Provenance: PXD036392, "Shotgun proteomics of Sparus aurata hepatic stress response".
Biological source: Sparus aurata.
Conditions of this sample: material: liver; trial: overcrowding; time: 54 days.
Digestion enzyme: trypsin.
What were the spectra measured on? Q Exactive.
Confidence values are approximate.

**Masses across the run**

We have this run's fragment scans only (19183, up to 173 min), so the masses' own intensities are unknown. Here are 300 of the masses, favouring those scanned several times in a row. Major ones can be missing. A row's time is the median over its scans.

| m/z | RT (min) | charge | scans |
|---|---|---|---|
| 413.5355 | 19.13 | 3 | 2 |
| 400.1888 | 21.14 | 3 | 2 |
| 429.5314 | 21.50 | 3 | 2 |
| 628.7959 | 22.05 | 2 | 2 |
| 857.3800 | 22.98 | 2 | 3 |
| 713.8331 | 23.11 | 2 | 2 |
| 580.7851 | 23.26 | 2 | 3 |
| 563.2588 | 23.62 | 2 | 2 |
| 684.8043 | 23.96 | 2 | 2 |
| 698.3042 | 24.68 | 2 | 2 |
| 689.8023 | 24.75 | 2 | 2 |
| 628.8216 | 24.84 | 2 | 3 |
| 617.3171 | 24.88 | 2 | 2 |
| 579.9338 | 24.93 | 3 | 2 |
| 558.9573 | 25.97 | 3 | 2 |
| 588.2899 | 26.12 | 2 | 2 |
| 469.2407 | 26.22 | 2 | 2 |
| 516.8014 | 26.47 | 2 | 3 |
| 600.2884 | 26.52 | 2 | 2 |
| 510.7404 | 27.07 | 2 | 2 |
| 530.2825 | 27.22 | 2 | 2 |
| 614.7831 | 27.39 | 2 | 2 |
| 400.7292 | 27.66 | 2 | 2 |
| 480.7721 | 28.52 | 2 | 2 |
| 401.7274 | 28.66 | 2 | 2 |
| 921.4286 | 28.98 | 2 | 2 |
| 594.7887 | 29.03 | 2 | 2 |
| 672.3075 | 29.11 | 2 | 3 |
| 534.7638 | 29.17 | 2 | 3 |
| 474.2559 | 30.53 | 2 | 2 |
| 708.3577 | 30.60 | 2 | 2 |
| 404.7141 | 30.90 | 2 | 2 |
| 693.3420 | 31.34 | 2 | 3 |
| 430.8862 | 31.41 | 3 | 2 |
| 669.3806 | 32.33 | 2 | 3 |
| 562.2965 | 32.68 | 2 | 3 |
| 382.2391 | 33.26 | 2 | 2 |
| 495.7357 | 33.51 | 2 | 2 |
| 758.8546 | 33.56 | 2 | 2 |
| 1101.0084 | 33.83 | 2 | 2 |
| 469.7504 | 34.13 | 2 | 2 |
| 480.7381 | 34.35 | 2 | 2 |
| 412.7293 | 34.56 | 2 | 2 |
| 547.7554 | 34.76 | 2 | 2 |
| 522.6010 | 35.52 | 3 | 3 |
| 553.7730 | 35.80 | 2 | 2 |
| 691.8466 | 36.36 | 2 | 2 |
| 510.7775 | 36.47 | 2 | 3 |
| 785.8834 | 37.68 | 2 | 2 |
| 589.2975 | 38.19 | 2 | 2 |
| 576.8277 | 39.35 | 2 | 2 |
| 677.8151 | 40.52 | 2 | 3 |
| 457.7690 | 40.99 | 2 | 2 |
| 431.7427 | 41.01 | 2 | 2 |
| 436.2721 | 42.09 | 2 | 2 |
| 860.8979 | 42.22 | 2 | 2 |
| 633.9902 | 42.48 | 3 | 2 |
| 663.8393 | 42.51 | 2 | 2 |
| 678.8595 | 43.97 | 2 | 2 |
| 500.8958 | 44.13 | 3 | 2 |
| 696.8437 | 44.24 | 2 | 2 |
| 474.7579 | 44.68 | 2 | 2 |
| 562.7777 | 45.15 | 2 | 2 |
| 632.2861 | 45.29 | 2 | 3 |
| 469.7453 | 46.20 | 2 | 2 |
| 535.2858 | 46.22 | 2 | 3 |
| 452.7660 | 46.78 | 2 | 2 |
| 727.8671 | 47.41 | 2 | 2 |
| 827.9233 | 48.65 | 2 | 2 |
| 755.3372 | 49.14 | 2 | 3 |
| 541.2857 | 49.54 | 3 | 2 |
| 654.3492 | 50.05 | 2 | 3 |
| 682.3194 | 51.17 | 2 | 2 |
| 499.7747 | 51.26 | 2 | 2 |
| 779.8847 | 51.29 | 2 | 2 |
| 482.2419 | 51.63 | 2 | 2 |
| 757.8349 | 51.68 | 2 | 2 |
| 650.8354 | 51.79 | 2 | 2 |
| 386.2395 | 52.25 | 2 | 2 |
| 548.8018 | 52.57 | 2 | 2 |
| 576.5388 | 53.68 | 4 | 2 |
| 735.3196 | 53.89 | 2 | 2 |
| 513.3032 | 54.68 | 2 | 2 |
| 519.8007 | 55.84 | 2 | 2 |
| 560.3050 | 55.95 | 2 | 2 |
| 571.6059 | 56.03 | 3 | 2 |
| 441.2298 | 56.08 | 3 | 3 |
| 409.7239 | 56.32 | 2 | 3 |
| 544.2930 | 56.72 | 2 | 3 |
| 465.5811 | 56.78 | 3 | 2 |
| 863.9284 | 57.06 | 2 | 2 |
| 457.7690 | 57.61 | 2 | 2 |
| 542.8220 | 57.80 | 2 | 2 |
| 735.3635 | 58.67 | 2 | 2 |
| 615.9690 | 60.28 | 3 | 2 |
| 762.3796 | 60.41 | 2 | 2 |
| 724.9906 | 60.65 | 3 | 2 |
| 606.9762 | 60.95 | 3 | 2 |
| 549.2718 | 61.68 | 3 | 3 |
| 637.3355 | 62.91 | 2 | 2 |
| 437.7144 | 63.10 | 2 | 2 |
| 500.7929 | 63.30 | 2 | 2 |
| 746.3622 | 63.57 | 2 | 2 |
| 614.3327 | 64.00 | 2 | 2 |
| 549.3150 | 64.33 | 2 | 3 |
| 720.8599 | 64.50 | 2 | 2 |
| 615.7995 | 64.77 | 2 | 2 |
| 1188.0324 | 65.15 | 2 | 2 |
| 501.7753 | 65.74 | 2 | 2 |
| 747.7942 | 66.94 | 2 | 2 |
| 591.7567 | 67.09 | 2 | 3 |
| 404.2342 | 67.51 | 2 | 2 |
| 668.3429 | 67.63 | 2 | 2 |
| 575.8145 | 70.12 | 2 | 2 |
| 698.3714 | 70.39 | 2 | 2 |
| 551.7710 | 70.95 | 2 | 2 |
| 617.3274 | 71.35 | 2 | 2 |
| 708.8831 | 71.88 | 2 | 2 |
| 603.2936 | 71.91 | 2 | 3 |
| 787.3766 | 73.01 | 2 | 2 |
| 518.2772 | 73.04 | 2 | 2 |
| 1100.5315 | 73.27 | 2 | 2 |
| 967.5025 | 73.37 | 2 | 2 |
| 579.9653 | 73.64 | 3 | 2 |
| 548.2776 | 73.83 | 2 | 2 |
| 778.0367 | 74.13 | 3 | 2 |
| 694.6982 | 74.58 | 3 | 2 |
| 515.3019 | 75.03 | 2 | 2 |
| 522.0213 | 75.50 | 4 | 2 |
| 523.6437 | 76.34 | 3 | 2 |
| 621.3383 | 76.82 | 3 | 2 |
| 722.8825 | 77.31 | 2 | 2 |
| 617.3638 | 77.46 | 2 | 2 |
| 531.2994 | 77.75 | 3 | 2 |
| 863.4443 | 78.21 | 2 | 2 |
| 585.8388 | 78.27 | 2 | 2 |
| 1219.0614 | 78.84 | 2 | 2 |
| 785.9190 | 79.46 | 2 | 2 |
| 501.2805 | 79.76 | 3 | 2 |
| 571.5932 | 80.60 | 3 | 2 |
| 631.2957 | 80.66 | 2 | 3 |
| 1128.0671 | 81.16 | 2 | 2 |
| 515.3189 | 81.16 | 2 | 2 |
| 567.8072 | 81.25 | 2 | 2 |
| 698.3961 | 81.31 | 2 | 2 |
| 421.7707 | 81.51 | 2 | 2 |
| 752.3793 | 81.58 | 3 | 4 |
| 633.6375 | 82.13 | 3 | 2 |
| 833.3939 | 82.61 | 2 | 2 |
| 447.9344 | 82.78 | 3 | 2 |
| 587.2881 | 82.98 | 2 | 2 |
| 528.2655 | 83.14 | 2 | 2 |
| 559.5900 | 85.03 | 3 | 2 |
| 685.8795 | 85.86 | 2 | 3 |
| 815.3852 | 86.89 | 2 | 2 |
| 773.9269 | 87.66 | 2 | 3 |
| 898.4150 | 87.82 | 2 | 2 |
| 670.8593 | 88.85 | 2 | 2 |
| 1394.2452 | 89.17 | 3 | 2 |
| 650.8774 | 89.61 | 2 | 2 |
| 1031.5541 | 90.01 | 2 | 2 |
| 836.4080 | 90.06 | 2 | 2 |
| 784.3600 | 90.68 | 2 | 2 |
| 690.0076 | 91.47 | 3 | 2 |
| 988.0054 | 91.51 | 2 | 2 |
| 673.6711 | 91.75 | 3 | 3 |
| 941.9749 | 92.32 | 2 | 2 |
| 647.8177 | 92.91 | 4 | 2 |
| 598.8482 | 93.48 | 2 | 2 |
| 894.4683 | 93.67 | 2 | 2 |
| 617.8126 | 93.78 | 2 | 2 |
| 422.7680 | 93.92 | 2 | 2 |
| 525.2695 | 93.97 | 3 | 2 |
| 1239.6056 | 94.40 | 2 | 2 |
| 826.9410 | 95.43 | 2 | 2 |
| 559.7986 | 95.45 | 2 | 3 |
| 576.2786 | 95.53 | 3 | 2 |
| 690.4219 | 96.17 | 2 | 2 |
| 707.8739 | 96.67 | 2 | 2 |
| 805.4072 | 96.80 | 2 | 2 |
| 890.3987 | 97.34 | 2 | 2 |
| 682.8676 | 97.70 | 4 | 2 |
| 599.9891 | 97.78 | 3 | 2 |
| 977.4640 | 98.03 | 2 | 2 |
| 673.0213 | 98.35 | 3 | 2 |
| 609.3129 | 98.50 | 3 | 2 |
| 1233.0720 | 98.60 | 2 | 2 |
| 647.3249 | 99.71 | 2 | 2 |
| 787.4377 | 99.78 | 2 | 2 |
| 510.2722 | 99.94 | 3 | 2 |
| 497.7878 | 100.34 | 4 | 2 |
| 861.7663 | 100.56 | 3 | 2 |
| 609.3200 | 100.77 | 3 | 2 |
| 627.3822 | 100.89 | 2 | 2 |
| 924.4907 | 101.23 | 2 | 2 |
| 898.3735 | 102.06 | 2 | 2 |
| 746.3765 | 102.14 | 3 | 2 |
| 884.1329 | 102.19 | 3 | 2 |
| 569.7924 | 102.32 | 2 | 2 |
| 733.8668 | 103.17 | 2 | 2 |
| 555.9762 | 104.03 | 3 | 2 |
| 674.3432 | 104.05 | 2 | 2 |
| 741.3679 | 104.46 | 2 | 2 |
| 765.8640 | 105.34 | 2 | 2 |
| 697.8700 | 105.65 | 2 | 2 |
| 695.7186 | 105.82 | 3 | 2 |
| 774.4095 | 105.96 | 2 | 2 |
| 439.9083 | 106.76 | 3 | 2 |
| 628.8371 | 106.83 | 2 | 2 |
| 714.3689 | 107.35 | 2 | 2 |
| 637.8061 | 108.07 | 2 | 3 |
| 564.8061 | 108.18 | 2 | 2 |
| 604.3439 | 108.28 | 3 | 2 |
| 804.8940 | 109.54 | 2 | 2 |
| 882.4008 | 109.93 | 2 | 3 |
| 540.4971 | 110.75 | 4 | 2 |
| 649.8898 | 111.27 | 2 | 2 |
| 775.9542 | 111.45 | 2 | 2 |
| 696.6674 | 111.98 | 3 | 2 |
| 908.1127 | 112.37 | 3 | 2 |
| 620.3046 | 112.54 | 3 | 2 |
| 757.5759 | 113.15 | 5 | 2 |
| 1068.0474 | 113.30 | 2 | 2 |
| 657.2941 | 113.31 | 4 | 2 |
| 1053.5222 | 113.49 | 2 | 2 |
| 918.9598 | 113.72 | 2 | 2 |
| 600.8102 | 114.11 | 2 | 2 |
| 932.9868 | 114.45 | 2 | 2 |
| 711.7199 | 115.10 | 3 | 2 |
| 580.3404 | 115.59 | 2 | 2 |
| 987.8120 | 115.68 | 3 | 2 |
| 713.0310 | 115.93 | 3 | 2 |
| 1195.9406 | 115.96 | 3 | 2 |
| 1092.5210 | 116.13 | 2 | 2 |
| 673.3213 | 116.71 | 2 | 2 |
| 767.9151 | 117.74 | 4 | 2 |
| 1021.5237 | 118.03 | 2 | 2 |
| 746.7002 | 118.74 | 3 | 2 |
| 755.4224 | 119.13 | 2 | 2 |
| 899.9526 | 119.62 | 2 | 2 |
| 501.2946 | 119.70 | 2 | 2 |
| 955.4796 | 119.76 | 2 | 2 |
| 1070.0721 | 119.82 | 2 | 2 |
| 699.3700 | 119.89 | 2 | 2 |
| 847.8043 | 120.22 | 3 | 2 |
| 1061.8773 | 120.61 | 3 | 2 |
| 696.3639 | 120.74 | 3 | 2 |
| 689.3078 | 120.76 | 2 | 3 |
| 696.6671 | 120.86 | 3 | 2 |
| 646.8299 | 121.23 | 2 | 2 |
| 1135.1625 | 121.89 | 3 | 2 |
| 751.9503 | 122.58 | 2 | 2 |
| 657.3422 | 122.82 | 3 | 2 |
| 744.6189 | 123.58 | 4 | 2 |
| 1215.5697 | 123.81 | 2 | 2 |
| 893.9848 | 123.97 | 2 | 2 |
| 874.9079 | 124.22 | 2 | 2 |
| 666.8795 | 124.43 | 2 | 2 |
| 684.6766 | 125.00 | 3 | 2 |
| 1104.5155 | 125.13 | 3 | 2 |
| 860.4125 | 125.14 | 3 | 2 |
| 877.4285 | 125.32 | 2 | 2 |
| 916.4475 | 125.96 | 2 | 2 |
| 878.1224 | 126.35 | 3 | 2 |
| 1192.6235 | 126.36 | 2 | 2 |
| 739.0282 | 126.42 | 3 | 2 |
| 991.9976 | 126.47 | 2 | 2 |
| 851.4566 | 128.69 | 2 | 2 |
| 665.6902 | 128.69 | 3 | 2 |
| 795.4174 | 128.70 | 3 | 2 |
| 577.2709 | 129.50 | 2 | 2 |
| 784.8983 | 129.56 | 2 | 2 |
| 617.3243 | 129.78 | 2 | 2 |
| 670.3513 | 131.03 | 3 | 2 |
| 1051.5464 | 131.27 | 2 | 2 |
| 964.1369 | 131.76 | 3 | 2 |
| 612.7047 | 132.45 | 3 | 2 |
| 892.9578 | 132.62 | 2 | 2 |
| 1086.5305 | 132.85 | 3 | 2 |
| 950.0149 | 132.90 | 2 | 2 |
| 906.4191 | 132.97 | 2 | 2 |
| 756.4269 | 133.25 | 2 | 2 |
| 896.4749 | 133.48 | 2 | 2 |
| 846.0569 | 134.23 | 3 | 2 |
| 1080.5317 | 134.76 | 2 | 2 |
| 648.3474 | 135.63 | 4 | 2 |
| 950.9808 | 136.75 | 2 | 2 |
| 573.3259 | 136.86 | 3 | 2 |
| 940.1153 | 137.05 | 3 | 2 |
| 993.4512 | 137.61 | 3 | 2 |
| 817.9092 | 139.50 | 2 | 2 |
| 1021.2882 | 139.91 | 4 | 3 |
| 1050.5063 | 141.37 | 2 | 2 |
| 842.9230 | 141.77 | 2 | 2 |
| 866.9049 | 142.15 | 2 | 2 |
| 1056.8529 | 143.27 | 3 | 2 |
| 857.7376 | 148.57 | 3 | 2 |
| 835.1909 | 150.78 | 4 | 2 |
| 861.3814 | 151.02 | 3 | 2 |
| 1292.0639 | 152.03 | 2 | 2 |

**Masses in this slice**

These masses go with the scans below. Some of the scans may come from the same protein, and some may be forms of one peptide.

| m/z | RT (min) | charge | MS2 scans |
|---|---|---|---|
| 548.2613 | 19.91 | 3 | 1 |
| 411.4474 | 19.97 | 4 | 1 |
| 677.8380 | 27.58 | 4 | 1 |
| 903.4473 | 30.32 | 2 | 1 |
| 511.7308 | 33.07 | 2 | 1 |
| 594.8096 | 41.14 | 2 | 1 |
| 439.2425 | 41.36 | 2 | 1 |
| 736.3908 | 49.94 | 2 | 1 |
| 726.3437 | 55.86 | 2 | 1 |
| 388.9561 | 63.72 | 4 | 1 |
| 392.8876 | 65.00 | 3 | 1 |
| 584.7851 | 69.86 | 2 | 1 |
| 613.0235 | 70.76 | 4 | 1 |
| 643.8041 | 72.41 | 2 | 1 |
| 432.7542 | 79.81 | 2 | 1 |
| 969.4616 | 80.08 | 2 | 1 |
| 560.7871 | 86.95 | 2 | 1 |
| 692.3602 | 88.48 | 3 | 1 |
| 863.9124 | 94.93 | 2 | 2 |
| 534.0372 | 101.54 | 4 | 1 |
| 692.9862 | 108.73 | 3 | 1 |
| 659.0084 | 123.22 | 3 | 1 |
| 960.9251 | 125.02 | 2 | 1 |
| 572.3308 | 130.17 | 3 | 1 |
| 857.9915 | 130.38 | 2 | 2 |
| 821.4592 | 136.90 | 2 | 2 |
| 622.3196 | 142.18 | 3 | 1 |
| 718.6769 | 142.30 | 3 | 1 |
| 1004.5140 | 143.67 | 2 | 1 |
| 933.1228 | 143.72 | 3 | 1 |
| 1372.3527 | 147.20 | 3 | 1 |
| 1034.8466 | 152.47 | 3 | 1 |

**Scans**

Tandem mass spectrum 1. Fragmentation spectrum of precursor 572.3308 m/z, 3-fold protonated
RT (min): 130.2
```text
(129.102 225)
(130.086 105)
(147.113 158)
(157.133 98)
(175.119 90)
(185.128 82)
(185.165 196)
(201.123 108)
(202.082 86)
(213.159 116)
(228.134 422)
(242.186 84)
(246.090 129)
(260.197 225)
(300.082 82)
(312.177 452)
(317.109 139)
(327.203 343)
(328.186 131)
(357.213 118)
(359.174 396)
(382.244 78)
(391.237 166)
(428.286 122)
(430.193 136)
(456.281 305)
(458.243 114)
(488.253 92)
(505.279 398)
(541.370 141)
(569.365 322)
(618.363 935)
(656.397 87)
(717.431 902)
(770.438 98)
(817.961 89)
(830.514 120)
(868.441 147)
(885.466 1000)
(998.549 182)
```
What each peak is: 129.102 y(1)-18, 130.086 y(1)-17, 147.113 y(1), 185.165 internal VL-28, 201.123 internal LS, 202.082 internal SN, 213.159 internal VL, 228.134 internal IN, 242.186 b(2), 246.090 internal NM, 260.197 y(2), 317.109 internal SND, 327.203 internal VIN, 328.186 internal LDV, 357.213 b(3), 359.174 internal INM, 391.237 y(3), 428.286 a(4), 430.193 internal LSND, 456.281 b(4), 458.243 internal VINM, 488.253 y(4)-17, 505.279 y(4), 541.370 a(5), 569.365 b(5), 618.363 y(5), 656.397 b(6), 717.431 y(6), 770.438 b(7), 830.514 y(7), 868.441 b(8)-17, 885.466 b(8), 998.549 b(9)
Interpretation: KLDVLSNDLVINMLK [99%]
From: Fructose-1,6-bisphosphatase 1 (fbp1b, A0A671VE97)

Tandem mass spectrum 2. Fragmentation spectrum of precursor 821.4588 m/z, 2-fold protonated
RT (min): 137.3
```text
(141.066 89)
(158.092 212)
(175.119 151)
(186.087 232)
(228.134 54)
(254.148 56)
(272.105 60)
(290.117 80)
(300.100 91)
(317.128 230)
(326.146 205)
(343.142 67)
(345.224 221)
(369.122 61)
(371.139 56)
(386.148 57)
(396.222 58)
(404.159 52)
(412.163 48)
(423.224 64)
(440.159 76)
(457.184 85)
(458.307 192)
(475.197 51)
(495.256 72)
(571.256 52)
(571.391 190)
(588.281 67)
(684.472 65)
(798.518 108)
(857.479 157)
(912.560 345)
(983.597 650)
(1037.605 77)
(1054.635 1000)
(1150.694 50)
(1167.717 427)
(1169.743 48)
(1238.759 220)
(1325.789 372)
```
What each peak is: 158.092 a(2), 175.119 y(1), 186.087 b(2), 228.134 internal NL, 272.105 internal AMS-18, 290.117 internal AMS, 300.100 b(3)-17, 317.128 b(3), 345.224 y(3), 386.148 b(4)-18, 404.159 b(4), 457.184 b(5)-18, 458.307 y(4), 475.197 b(5), 571.256 b(6)-17, 571.391 y(5), 588.281 b(6), 684.472 y(6), 798.518 y(7), 912.560 y(8), 983.597 y(9), 1037.605 y(10)-17, 1054.635 y(10), 1150.694 y(11)-17, 1167.717 y(11), 1238.759 y(12), 1325.789 y(13)
Interpretation: NAMSALAANNLLLGLR [99%]
From: Glyoxylate reductase/hydroxypyruvate reductase (grhprb, A0A671UIE2)

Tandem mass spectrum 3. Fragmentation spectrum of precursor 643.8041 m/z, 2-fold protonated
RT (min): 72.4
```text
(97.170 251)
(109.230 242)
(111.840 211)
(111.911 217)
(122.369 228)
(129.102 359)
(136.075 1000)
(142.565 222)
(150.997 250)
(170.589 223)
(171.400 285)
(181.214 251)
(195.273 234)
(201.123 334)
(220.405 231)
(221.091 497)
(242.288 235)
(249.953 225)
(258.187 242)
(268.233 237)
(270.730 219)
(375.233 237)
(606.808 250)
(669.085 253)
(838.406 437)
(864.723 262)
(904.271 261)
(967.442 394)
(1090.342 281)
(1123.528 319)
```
What each peak is: 136.075 imm(Y), 221.091 b(2), 375.233 y(3), 838.406 y(7), 967.442 y(8), 1123.528 y(10)
Interpretation: YGVESFNDSLR [99%]
From: Dehydrogenase/reductase (SDR family) member 9 (DHRS9, A0A671TML1)

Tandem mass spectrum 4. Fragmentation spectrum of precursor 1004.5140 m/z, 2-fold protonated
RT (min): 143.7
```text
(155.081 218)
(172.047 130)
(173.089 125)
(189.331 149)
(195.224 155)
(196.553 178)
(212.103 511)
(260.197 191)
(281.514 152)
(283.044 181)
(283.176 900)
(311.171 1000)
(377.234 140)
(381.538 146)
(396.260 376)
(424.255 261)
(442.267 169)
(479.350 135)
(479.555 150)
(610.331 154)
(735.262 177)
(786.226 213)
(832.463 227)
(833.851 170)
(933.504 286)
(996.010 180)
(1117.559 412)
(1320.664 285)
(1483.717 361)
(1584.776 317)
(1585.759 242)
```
What each peak is: 155.081 b(2), 212.103 b(3), 260.197 y(2), 283.176 a(4), 311.171 b(4), 396.260 a(5), 424.255 b(5), 832.463 y(7), 933.504 y(8), 1320.664 y(11), 1483.717 y(12), 1584.776 y(13)
Interpretation: PGGVLTYC[+57.0215]NLTSWGELLK [99%]
From: guanidinoacetate N-methyltransferase (GAMT, A0A671VCU1)

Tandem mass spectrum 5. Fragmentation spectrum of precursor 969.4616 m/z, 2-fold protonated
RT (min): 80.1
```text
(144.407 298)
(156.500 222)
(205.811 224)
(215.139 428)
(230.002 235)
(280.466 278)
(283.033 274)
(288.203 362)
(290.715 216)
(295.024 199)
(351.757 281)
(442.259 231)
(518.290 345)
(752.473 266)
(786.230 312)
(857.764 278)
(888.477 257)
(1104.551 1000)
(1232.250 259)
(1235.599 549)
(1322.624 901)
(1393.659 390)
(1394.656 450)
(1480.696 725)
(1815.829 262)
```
What each peak is: 215.139 b(2), 288.203 y(2), 518.290 y(4), 888.477 y(7), 1104.551 y(9), 1235.599 y(10), 1322.624 y(11), 1393.659 y(12), 1394.656 y(12) iso1, 1480.696 y(13)
Interpretation: LTDQSASMSEEQLTELR [99%]
From: Spermatogenesis-associated serine-rich protein 2-like (spats2, A0A671U430)

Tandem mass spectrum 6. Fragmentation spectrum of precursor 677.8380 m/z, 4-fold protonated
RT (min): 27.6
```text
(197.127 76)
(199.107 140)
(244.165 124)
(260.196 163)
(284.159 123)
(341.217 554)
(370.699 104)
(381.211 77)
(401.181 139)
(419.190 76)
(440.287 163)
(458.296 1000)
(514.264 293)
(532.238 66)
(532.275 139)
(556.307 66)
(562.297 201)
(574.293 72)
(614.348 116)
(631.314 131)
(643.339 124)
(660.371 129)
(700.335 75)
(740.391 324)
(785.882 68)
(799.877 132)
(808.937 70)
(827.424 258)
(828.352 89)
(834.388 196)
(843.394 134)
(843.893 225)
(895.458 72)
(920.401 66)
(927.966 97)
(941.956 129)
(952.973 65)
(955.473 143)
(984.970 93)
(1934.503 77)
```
What each peak is: 244.165 y(2), 284.159 internal PVS, 341.217 y(3), 370.699 y(8)^2, 381.211 internal PPVS, 556.307 y(6), 574.293 b(6), 631.314 b(7), 643.339 y(7), 700.335 b(8)-18, 740.391 y(8), 799.877 b(17)^2, 808.937 y(17)^2, 827.424 y(9), 834.388 b(18)-18^2, 843.394 b(18)^2, 843.893 b(18)^2 iso1, 920.401 b(10), 984.970 b(21)^2
Interpretation: RSAASTGSSDGDGRPPVSPVSPSGSAPPK [90%]
From: Eukaryotic translation initiation factor 4B (EIF4B, A0A671XHA2)

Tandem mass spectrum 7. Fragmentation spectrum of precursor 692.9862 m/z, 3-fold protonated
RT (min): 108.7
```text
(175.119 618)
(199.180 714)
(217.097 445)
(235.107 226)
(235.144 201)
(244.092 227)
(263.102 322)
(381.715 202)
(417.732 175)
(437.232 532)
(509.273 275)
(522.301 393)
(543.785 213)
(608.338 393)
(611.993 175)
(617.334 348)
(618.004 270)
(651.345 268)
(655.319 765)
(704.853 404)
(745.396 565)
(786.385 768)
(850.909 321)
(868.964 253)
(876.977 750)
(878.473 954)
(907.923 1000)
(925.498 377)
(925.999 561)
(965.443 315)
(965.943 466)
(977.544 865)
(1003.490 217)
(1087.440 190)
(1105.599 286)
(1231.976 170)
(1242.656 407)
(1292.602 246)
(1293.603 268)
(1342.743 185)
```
What each peak is: 175.119 y(1), 235.107 a(2), 244.092 internal GGE, 263.102 b(2), 417.732 y(6)^2, 655.319 y(11)^2, 704.853 y(12)^2, 786.385 y(13)^2, 850.909 y(14)^2, 907.923 y(16)^2, 965.443 y(17)^2, 965.943 y(17)^2 iso1, 1003.490 y(8)-17, 1292.602 y(11)-17, 1293.603 y(11)-17 iso1
Interpretation: FDGGEYVSMAGEFNELRR [90%]
From: 2,4-dienoyl-CoA reductase [(3E)-enoyl-CoA-producing], mitochondrial (DECR1, A0A671UXB6)
Looks chimeric with: IIPPGSGIVHQVNLEYLAR (3+), giving 522.301 y(4), 651.345 y(5), 878.473 y(7), 977.544 y(8), 1105.599 y(9), 1242.656 y(10)

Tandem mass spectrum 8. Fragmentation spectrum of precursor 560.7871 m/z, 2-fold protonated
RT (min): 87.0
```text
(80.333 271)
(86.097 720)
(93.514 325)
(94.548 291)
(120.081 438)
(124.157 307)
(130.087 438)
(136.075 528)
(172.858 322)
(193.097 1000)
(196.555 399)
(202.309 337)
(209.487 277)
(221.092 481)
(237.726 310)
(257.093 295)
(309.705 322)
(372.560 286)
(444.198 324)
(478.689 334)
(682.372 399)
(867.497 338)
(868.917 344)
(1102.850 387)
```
What each peak is: 120.081 imm(F), 130.087 y(1)-17, 136.075 imm(Y), 193.097 a(2), 221.092 b(2), 682.372 y(6)
Interpretation: GYAFVTFSTK [60%]
From: APOBEC1 complementation factor (A1CF, A0A671WUU6), if the peptide is right

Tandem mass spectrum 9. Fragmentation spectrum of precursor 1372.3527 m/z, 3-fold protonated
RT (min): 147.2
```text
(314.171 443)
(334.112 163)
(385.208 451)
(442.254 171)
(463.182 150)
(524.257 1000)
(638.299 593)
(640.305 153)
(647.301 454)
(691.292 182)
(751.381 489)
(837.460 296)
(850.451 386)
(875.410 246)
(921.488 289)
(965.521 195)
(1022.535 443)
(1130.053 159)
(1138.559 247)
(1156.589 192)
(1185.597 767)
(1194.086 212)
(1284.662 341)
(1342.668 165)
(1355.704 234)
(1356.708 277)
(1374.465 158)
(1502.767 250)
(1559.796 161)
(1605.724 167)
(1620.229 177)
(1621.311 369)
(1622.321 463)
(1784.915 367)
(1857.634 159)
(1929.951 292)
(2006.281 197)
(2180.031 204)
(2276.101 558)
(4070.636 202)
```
What each peak is: 314.171 b(3), 385.208 b(4), 463.182 internal EAFD, 524.257 y(4), 638.299 y(5), 647.301 b(6), 751.381 y(6), 850.451 y(7), 875.410 b(8), 921.488 y(8), 1022.535 y(9), 1130.053 y(21)-17^2, 1138.559 y(21)^2, 1156.589 b(11), 1185.597 y(10), 1194.086 y(22)-17^2, 1284.662 y(11), 1342.668 b(12), 1355.704 y(12), 1356.708 y(12) iso1, 1502.767 y(13), 1784.915 y(16), 2276.101 y(21)
Interpretation: ALEAFDLDPALWGVNVQPYSGSPANFAVYTAVLNPHDR [90%]
From: a variant or close relative of Serine hydroxymethyltransferase (SHMT2, A0A671VP96)

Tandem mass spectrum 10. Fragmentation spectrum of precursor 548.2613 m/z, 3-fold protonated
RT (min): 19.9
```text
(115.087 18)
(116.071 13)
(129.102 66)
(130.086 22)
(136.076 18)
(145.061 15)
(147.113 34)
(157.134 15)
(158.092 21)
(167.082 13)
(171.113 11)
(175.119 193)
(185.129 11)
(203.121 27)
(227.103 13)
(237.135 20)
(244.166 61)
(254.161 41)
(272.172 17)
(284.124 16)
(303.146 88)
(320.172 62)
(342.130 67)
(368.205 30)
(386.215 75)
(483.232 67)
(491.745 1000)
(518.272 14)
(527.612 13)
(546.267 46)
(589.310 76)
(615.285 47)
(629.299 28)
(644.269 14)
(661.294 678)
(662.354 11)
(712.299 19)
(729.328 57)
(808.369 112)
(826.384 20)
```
What each peak is: 136.076 imm(Y), 158.092 y(1)-17, 175.119 y(1), 227.103 internal PE, 254.161 internal RP, 303.146 b(2)-17, 320.172 b(2), 342.130 internal PED, 368.205 internal PRN, 483.232 y(8)-17^2, 491.745 y(8)^2, 518.272 a(4), 546.267 b(4), 615.285 y(5), 644.269 b(5)-17, 661.294 b(5), 712.299 y(6)-17, 729.328 y(6)
Interpretation: YRPEDPRNPNNDR [99%]
From: Transketolase (TKT, A0A671VZ43)

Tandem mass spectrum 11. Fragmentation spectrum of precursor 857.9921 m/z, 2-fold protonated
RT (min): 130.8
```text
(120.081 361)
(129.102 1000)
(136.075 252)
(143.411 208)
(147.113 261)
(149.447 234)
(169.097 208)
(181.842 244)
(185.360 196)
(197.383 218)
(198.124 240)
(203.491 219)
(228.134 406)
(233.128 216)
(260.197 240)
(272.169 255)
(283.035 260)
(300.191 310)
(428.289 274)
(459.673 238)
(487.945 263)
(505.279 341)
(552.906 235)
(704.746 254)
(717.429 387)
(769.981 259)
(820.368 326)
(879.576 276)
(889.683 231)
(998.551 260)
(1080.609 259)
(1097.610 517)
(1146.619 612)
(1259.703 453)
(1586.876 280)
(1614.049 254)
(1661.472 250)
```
The same neutral mass as scan 1, in a different charge state. Recurring here: scan 1's b(9), y(1), y(2), y(4) and y(6).
What each peak is: 129.102 y(1)-18, 147.113 y(1), 260.197 y(2), 300.191 internal VLS, 505.279 y(4), 717.429 y(6), 998.551 b(9), 1097.610 b(10), 1146.619 y(10), 1259.703 y(11), 1586.876 y(14)
Interpretation: KLDVLSNDLVINMLK [99%]
From: Fructose-1,6-bisphosphatase 1 (fbp1b, A0A671VE97)

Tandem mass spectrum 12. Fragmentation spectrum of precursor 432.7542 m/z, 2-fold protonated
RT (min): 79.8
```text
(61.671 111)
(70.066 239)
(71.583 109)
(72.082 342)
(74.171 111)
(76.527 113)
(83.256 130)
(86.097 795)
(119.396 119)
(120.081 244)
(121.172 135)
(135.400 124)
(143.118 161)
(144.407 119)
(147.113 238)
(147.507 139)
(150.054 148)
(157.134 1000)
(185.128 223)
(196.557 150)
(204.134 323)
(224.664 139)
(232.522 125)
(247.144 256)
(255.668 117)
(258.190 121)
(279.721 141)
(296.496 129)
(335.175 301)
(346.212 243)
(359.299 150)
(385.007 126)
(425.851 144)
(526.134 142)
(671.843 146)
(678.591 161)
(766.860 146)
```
What each peak is: 72.082 imm(V), 86.097 imm(L/I), 120.081 imm(F), 147.113 y(1), 157.134 a(2), 185.128 b(2), 204.134 y(2), 247.144 internal VF, 335.175 y(3), 346.212 internal VFV
Interpretation: ALVFVMGK [90%]
From: Profilin (pfn2, A0A671Z4F9)

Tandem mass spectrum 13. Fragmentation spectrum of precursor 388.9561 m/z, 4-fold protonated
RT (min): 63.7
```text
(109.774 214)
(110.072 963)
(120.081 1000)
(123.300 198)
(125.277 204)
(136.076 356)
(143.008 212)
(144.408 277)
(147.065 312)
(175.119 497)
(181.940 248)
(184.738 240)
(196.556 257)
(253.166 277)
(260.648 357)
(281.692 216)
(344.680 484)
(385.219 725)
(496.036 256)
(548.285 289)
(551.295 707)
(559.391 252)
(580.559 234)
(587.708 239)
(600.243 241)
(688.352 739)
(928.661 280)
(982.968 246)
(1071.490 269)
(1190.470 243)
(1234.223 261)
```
What each peak is: 110.072 imm(H), 120.081 imm(F), 136.076 imm(Y), 175.119 y(1), 253.166 b(2)-17, 344.680 y(5)^2, 385.219 b(3), 548.285 b(4), 551.295 y(4), 688.352 y(5)
Interpretation: IRDYAFVHFTQR [90%]
From: APOBEC1 complementation factor (A1CF, A0A671WUU6)

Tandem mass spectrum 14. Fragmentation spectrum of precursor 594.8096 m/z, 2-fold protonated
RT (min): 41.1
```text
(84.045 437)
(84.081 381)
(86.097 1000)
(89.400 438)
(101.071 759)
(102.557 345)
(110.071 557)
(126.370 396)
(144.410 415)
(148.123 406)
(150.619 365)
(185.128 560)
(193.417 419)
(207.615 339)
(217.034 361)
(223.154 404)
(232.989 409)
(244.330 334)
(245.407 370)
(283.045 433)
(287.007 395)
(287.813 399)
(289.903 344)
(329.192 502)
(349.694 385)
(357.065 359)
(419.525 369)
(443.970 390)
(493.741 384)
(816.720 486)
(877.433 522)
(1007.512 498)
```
What each peak is: 84.045 imm(Q-17), 86.097 imm(L/I), 101.071 imm(Q), 185.128 b(2), 329.192 y(3), 493.741 y(9)-18^2
Interpretation: ALQFGQTNPGR [60%]
From: Zgc:136858 (zgc:136858, A0A671VCB2), if the peptide is right

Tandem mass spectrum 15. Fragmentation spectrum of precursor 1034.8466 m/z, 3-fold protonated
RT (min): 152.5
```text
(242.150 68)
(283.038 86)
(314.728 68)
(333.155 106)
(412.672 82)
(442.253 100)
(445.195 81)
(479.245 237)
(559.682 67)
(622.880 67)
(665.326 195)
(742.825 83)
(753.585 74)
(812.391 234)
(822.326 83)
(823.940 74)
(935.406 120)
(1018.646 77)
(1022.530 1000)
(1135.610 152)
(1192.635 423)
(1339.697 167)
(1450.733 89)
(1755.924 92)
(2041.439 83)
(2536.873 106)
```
What each peak is: 242.150 internal LQ, 333.155 internal QFG, 479.245 y(5), 665.326 y(6), 812.391 y(7), 935.406 b(9), 1022.530 y(9), 1135.610 y(10), 1192.635 y(11), 1339.697 y(12), 1450.733 y(13)-17
Interpretation: LDSGDFTQAWGGISSLQFGLPLFWSSASK [90%]
From: allantoinase (zgc:103559, A0A671VRV0)

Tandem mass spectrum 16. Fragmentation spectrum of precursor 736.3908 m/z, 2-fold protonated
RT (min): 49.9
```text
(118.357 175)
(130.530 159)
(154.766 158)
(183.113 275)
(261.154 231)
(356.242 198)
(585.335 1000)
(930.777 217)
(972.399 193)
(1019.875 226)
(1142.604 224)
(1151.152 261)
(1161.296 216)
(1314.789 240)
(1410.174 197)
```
What each peak is: 183.113 b(2)-18, 261.154 y(2), 585.335 y(5), 1142.604 y(11)
Interpretation: VTEGTSVNVPNINK [60%]
From: HLA class II histocompatibility antigen, DP alpha 1 chain-like (LOC115577694, A0A671TW68), if the peptide is right

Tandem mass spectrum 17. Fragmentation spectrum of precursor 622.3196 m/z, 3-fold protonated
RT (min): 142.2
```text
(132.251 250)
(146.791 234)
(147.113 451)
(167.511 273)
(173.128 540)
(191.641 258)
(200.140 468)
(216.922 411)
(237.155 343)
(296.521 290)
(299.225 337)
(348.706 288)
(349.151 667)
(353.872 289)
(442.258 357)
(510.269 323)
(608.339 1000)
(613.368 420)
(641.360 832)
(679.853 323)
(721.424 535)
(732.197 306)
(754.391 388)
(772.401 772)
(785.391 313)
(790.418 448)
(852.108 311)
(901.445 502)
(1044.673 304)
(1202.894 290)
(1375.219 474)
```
What each peak is: 147.113 y(1), 349.151 internal SNF, 510.269 b(4)-18, 608.339 y(5), 613.368 a(5), 641.360 b(5), 721.424 y(6), 754.391 b(6)-18, 772.401 b(6), 901.445 b(7)
Interpretation: ELRELMENELSNFLK [90%]
From: S100 calcium binding protein A10a (LOC115578378, A0A671UNN3)

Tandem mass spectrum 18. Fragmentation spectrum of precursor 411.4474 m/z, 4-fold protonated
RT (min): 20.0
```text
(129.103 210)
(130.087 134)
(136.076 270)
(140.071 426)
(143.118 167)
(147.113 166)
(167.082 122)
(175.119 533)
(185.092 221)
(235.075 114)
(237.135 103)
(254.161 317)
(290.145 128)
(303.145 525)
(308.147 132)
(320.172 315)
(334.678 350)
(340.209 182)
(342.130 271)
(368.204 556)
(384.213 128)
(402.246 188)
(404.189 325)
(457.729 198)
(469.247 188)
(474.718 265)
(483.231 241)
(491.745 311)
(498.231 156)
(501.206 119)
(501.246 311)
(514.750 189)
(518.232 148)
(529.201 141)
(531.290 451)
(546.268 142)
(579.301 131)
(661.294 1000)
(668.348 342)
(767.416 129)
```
Same neutral mass as scan 10, at another charge and at about the same time. Shared peaks include scan 10's b(2), b(4), b(5), y(1) and y(8)^2.
What each peak is: 136.076 imm(Y), 175.119 y(1), 254.161 internal RP, 290.145 y(2), 303.145 b(2)-17, 308.147 y(5)^2, 320.172 b(2), 342.130 internal PED, 368.204 internal PRN, 404.189 y(3), 457.729 b(7)^2, 483.231 y(8)-17^2, 491.745 y(8)^2, 498.231 internal RPED, 501.206 y(4)-17, 514.750 b(8)^2, 518.232 y(4), 546.268 b(4), 579.301 internal PRNPN, 661.294 b(5)
Interpretation: YRPEDPRNPNNDR [99%]
From: Transketolase (TKT, A0A671VZ43)
Looks chimeric with: ETSM[+15.9949]VHELNR (3+), giving 402.246 y(3), 531.290 y(4), 668.348 y(5), 767.416 y(6)

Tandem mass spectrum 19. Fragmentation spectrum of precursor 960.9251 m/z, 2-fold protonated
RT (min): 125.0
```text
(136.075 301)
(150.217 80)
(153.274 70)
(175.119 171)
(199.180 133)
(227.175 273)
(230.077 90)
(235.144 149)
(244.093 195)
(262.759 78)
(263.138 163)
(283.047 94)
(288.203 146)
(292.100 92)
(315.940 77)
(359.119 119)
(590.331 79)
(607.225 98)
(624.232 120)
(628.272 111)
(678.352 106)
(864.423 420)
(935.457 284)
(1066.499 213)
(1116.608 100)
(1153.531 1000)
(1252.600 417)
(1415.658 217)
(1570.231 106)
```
What each peak is: 136.075 imm(Y), 175.119 y(1), 230.077 internal DGG, 235.144 internal YV-28, 244.093 internal NE, 263.138 internal YV, 288.203 y(2), 359.119 internal DGGE, 678.352 y(5), 864.423 y(7), 935.457 y(8), 1066.499 y(9), 1153.531 y(10), 1252.600 y(11), 1415.658 y(12)
Interpretation: FDGGEYVSMAGEFNELR [99%]
From: 2,4-dienoyl-CoA reductase [(3E)-enoyl-CoA-producing], mitochondrial (DECR1, A0A671UXB6)

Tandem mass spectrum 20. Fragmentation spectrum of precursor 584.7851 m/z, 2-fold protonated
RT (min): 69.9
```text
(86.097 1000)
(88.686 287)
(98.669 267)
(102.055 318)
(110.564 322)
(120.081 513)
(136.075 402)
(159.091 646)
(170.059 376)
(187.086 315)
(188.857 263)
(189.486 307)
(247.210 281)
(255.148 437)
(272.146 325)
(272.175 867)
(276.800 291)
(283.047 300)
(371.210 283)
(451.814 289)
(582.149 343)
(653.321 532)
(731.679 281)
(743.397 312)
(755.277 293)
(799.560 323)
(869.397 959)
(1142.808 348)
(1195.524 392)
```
What each peak is: 86.097 imm(L/I), 102.055 imm(E), 136.075 imm(Y), 159.091 imm(W), 272.175 a(2), 653.321 y(5), 869.397 y(7)
Interpretation: WITDSEVYR [90%]
From: Arachidonate 12-lipoxygenase, 12R-type-like (LOC115592157, A0A671WZH0)

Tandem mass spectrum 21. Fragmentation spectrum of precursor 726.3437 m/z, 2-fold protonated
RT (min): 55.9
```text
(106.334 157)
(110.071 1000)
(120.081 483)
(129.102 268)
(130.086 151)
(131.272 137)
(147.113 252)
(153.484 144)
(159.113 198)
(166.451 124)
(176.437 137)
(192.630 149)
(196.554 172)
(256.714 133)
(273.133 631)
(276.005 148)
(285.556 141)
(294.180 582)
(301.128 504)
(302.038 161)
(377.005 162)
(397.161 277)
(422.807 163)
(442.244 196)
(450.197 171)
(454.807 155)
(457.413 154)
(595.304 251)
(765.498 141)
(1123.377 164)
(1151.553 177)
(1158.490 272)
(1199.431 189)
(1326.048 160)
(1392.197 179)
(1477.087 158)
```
What each peak is: 110.071 imm(H), 120.081 imm(F), 129.102 y(1)-18, 130.086 y(1)-17, 147.113 y(1), 273.133 a(2), 294.180 y(2), 301.128 b(2), 397.161 b(3)-18, 595.304 y(5), 1151.553 y(10), 1158.490 b(10)
Interpretation: HYNAELESVDFK [90%]
From: Leukocyte elastase inhibitor (LOC115569725, A0A671Z3E8)

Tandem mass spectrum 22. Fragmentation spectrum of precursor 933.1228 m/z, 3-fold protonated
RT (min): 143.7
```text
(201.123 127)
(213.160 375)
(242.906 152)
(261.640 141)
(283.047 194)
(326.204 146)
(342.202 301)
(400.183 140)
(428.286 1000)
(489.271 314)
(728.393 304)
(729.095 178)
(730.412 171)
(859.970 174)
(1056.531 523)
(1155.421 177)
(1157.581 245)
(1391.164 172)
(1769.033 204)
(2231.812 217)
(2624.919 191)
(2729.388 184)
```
What each peak is: 213.160 b(2), 342.202 b(3), 400.183 internal VNDA, 428.286 y(4), 489.271 b(4), 728.393 y(7), 730.412 b(6), 1056.531 y(11), 1157.581 y(12)
Interpretation: IVEFLQSYDEITAMTGDGVNDAPALK [90%]
From: Calcium-transporting ATPase (ATP2A2, A0A671UQP5)

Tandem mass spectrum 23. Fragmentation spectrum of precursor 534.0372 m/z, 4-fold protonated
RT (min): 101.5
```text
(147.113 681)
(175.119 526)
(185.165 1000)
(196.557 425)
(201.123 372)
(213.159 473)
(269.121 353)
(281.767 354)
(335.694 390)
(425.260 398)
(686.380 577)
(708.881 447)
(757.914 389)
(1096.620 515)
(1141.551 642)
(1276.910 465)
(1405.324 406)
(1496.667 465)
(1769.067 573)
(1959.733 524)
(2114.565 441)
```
What each peak is: 147.113 y(1), 185.165 a(2), 213.159 b(2), 757.914 y(13)^2, 1096.620 y(9)
Interpretation: VLSTMSVGFDHLSLEELKK [60%]
From: Glyoxylate reductase/hydroxypyruvate reductase (grhprb, A0A671UIE2), if the peptide is right

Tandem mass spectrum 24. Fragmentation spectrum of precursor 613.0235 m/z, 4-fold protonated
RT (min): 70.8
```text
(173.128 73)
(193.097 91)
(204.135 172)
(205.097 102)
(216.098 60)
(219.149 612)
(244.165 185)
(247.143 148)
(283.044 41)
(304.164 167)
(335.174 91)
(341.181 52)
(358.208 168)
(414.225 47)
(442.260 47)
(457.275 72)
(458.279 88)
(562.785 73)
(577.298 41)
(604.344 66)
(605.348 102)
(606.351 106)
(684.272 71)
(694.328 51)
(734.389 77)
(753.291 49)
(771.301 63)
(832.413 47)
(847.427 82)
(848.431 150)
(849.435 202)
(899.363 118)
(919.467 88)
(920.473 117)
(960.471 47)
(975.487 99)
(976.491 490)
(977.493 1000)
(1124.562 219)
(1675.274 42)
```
What each peak is: 204.135 y(2), 335.174 y(3), 414.225 y(7)^2, 577.298 y(5), 684.272 b(6), 694.328 y(12)^2, 753.291 b(7)-18, 771.301 b(7), 899.363 b(9)
Interpretation: SSWHDASAGYNETDTHLEIMGK [90%]
From: guanidinoacetate N-methyltransferase (GAMT, A0A671VCU1)

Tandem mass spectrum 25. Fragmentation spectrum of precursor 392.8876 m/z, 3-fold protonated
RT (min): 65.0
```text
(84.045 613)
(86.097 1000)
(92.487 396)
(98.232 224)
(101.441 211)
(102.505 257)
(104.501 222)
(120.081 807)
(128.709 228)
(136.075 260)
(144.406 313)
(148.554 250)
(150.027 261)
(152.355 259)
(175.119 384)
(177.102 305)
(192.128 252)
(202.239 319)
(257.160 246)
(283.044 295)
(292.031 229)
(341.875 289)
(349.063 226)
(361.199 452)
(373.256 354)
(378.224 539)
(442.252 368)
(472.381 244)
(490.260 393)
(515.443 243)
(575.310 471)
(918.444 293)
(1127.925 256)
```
What each peak is: 84.045 imm(Q-17), 86.097 imm(L/I), 120.081 imm(F), 175.119 y(1), 257.160 y(2)-17, 361.199 b(3), 373.256 y(3), 575.310 y(5)
Interpretation: RGFQLSDVVR [90%]
From: allantoinase (zgc:103559, A0A671VRV0)

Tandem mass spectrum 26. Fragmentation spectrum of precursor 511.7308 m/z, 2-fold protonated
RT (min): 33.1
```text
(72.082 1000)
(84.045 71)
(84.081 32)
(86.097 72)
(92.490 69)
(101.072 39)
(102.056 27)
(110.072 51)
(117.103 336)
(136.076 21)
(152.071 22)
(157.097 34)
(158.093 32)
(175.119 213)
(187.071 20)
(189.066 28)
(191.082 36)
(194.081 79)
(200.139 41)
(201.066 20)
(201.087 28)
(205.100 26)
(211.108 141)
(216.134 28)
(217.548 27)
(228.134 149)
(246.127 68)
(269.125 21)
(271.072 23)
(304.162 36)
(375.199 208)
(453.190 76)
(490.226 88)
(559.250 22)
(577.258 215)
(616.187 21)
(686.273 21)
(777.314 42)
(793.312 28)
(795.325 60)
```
What each peak is: 84.045 imm(E-18), 84.081 imm(K-17), 102.056 imm(E), 158.093 y(1)-17, 175.119 y(1), 200.139 a(2), 211.108 b(2)-17, 228.134 b(2), 304.162 y(2), 375.199 b(3), 490.226 b(4), 777.314 y(6)-18, 795.325 y(6)
Interpretation: [+42.0106]-GKFDDNER [99%]
From: Potassium voltage-gated channel, Shaw-related subfamily, member 2 (KCNC2, A0A671YQ63)

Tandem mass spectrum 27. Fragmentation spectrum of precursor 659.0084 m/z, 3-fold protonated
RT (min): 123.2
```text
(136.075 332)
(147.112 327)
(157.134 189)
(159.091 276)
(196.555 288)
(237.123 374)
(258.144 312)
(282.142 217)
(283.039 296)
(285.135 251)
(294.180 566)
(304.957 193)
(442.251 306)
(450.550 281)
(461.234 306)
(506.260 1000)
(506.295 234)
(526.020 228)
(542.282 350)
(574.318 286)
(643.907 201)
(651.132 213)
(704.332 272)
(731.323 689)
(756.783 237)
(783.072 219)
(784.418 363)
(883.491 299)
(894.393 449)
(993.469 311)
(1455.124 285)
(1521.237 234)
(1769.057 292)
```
What each peak is: 147.112 y(1), 159.091 imm(W), 294.180 y(2), 442.251 b(8)^2, 506.260 y(4), 542.282 b(5), 784.418 b(7), 883.491 b(8), 894.393 y(7), 993.469 y(8)
Interpretation: NKPTTLEVVVDSWPDFK [99%]
From: Glycine N-acyltransferase-like protein (LOC115596305, A0A671YNK0)

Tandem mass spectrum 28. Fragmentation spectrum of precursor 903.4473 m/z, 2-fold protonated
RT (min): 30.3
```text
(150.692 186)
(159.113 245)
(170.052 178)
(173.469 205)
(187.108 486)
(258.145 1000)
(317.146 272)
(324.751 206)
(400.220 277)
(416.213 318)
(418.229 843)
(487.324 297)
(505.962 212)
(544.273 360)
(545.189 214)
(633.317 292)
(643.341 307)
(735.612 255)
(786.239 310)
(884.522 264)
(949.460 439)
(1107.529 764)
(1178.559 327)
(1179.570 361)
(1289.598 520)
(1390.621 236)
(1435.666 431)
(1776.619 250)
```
What each peak is: 159.113 a(2), 187.108 b(2), 258.145 b(3), 317.146 internal TTN, 400.220 y(4)-18, 418.229 y(4), 633.317 y(6), 949.460 y(9), 1107.529 y(11), 1178.559 y(12), 1179.570 y(12) iso1, 1289.598 y(13)-17, 1435.666 y(14)
Interpretation: SVALEQAGTTNTNTPSSK [90%]
From: Phospholipase (PLD1, A0A671XVN1)

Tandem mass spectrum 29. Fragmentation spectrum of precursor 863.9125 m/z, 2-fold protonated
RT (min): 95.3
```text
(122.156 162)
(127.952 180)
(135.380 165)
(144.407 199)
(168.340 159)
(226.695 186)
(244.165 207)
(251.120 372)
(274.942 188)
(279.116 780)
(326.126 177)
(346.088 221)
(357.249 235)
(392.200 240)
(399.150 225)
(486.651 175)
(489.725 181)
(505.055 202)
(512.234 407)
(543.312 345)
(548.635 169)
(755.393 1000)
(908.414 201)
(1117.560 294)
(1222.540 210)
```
What each peak is: 251.120 a(2), 279.116 b(2), 392.200 b(3), 908.414 y(8), 1222.540 y(11)
Interpretation: MFIIDQAANDSC[+57.0215]TLK [90%]
From: Calcium-transporting ATPase (ATP2A2, A0A671UQP5)

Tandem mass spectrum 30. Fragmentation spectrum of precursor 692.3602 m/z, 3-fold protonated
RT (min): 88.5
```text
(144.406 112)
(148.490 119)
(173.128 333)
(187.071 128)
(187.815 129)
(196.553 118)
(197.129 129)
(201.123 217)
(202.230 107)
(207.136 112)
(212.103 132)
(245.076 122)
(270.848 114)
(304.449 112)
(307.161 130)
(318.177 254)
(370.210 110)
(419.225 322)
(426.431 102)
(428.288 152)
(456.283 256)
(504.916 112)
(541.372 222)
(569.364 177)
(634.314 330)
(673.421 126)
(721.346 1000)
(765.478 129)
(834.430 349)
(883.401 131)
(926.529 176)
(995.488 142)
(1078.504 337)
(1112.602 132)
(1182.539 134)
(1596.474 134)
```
What each peak is: 173.128 internal IS-28, 187.071 internal AD, 201.123 internal IS, 245.076 internal DE, 318.177 y(3), 370.210 internal LQQ, 419.225 y(4), 428.288 a(4), 456.283 b(4), 541.372 a(5), 569.364 b(5), 634.314 y(6), 721.346 y(7), 834.430 y(8), 926.529 b(8), 1078.504 y(10), 1112.602 b(10)
Interpretation: KLDVLQQTADEISSQTGNK [99%]
From: 2,4-dienoyl-CoA reductase [(3E)-enoyl-CoA-producing], mitochondrial (DECR1, A0A671UXB6)

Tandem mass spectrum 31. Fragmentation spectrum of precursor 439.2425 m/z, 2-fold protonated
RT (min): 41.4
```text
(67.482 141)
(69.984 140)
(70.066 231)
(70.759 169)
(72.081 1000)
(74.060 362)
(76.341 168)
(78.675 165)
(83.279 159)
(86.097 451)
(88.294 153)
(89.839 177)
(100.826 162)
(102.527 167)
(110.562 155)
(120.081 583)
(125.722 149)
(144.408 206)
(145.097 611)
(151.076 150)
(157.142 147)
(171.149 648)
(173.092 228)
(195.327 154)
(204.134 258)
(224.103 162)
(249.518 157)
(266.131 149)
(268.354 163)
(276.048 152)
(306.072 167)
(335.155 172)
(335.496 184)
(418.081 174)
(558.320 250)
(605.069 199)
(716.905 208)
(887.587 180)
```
What each peak is: 70.066 imm(P), 74.060 a(1), 86.097 imm(L/I), 120.081 imm(F), 145.097 a(2), 173.092 b(2), 204.134 y(2), 558.320 y(6)
Interpretation: TAFGSPIGK [90%]
From: Short-chain specific acyl-CoA dehydrogenase, mitochondrial (ACADS, A0A671XPE7)

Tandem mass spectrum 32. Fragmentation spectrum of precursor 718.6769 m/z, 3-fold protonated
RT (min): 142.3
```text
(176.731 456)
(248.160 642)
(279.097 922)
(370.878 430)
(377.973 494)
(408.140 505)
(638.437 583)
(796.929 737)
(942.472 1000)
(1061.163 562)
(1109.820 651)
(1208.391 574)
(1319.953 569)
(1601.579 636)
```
What each peak is: 248.160 y(2), 279.097 b(2), 408.140 b(3), 942.472 y(8)
Interpretation: YDEVMAVLGSFPHITMDTK [60%]
From: Translocation protein SEC63 homolog (SEC63, A0A671WH94), if the peptide is right

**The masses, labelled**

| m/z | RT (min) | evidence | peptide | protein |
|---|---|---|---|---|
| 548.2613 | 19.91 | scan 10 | YRPEDPRNPNNDR | TKT |
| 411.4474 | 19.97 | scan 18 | YRPEDPRNPNNDR | TKT |
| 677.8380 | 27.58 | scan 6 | RSAASTGSSDGDGRPPVSPVSPSGSAPPK | EIF4B |
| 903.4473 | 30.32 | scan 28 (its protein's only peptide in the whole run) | SVALEQAGTTNTNTPSSK | PLD1 (rests on one peptide) |
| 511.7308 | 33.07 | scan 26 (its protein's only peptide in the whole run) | [+42.0106]-GKFDDNER | KCNC2 (rests on one peptide) |
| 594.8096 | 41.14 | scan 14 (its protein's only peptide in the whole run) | ALQFGQTNPGR (uncertain) | Zgc:136858 (A0A671VCB2), if the peptide is right (rests on one peptide) |
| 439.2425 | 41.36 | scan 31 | TAFGSPIGK | ACADS |
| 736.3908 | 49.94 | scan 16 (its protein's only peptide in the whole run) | VTEGTSVNVPNINK (uncertain) | HLA class II histocompatibility antigen, DP alpha 1 chain-like (A0A671TW68), if the peptide is right (rests on one peptide) |
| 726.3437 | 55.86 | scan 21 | HYNAELESVDFK | Leukocyte elastase inhibitor (A0A671Z3E8) |
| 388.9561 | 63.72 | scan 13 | IRDYAFVHFTQR | A1CF |
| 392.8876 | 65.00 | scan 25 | RGFQLSDVVR | allantoinase (A0A671VRV0) |
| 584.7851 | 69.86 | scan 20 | WITDSEVYR | Arachidonate 12-lipoxygenase, 12R-type-like (A0A671WZH0) |
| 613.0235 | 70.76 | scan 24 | SSWHDASAGYNETDTHLEIMGK | GAMT |
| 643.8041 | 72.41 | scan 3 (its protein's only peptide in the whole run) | YGVESFNDSLR | DHRS9 (rests on one peptide) |
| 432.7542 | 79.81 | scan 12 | ALVFVMGK | pfn2 |
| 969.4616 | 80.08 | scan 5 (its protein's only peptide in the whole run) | LTDQSASMSEEQLTELR | spats2 (rests on one peptide) |
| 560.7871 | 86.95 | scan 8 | GYAFVTFSTK (uncertain) | A1CF, if the peptide is right |
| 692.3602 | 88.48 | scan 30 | KLDVLQQTADEISSQTGNK | DECR1 |
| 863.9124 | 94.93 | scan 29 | MFIIDQAANDSC[+57.0215]TLK | ATP2A2 |
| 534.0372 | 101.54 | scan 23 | VLSTMSVGFDHLSLEELKK (uncertain) | grhprb, if the peptide is right |
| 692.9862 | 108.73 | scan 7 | FDGGEYVSMAGEFNELRR | DECR1 |
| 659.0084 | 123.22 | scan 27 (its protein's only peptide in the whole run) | NKPTTLEVVVDSWPDFK | Glycine N-acyltransferase-like protein (A0A671YNK0) (rests on one peptide) |
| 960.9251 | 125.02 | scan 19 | FDGGEYVSMAGEFNELR | DECR1 |
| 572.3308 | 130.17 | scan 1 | KLDVLSNDLVINMLK | fbp1b |
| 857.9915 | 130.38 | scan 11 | KLDVLSNDLVINMLK | fbp1b |
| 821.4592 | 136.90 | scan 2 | NAMSALAANNLLLGLR | grhprb |
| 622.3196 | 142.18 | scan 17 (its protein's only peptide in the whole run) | ELRELMENELSNFLK | S100 calcium binding protein A10a (A0A671UNN3) (rests on one peptide) |
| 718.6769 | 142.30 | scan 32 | YDEVMAVLGSFPHITMDTK (uncertain) | SEC63, if the peptide is right |
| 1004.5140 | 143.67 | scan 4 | PGGVLTYC[+57.0215]NLTSWGELLK | GAMT |
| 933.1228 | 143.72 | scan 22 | IVEFLQSYDEITAMTGDGVNDAPALK | ATP2A2 |
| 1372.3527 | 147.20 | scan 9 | ALEAFDLDPALWGVNVQPYSGSPANFAVYTAVLNPHDR | a variant or close relative of SHMT2 |
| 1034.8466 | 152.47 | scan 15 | LDSGDFTQAWGGISSLQFGLPLFWSSASK | allantoinase (A0A671VRV0) |

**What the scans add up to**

- Scans 4 and 24: 2 peptides of guanidinoacetate N-methyltransferase (GAMT, A0A671VCU1). These scans cover residues 17-38 and 161-178 of its 212 residues.
- Scans 7, 19 and 30: 3 peptides of 2,4-dienoyl-CoA reductase [(3E)-enoyl-CoA-producing], mitochondrial (DECR1, A0A671UXB6). These scans cover residues 85-103 and 292-309 of its 328 residues.
- Scans 15 and 25: 2 peptides of allantoinase (zgc:103559, A0A671VRV0). These scans cover residues 336-374 of its 471 residues.
- Scans 22 and 29: 2 peptides of Calcium-transporting ATPase (ATP2A2, A0A671UQP5). These scans cover residues 366-380 and 685-710 of its 1042 residues.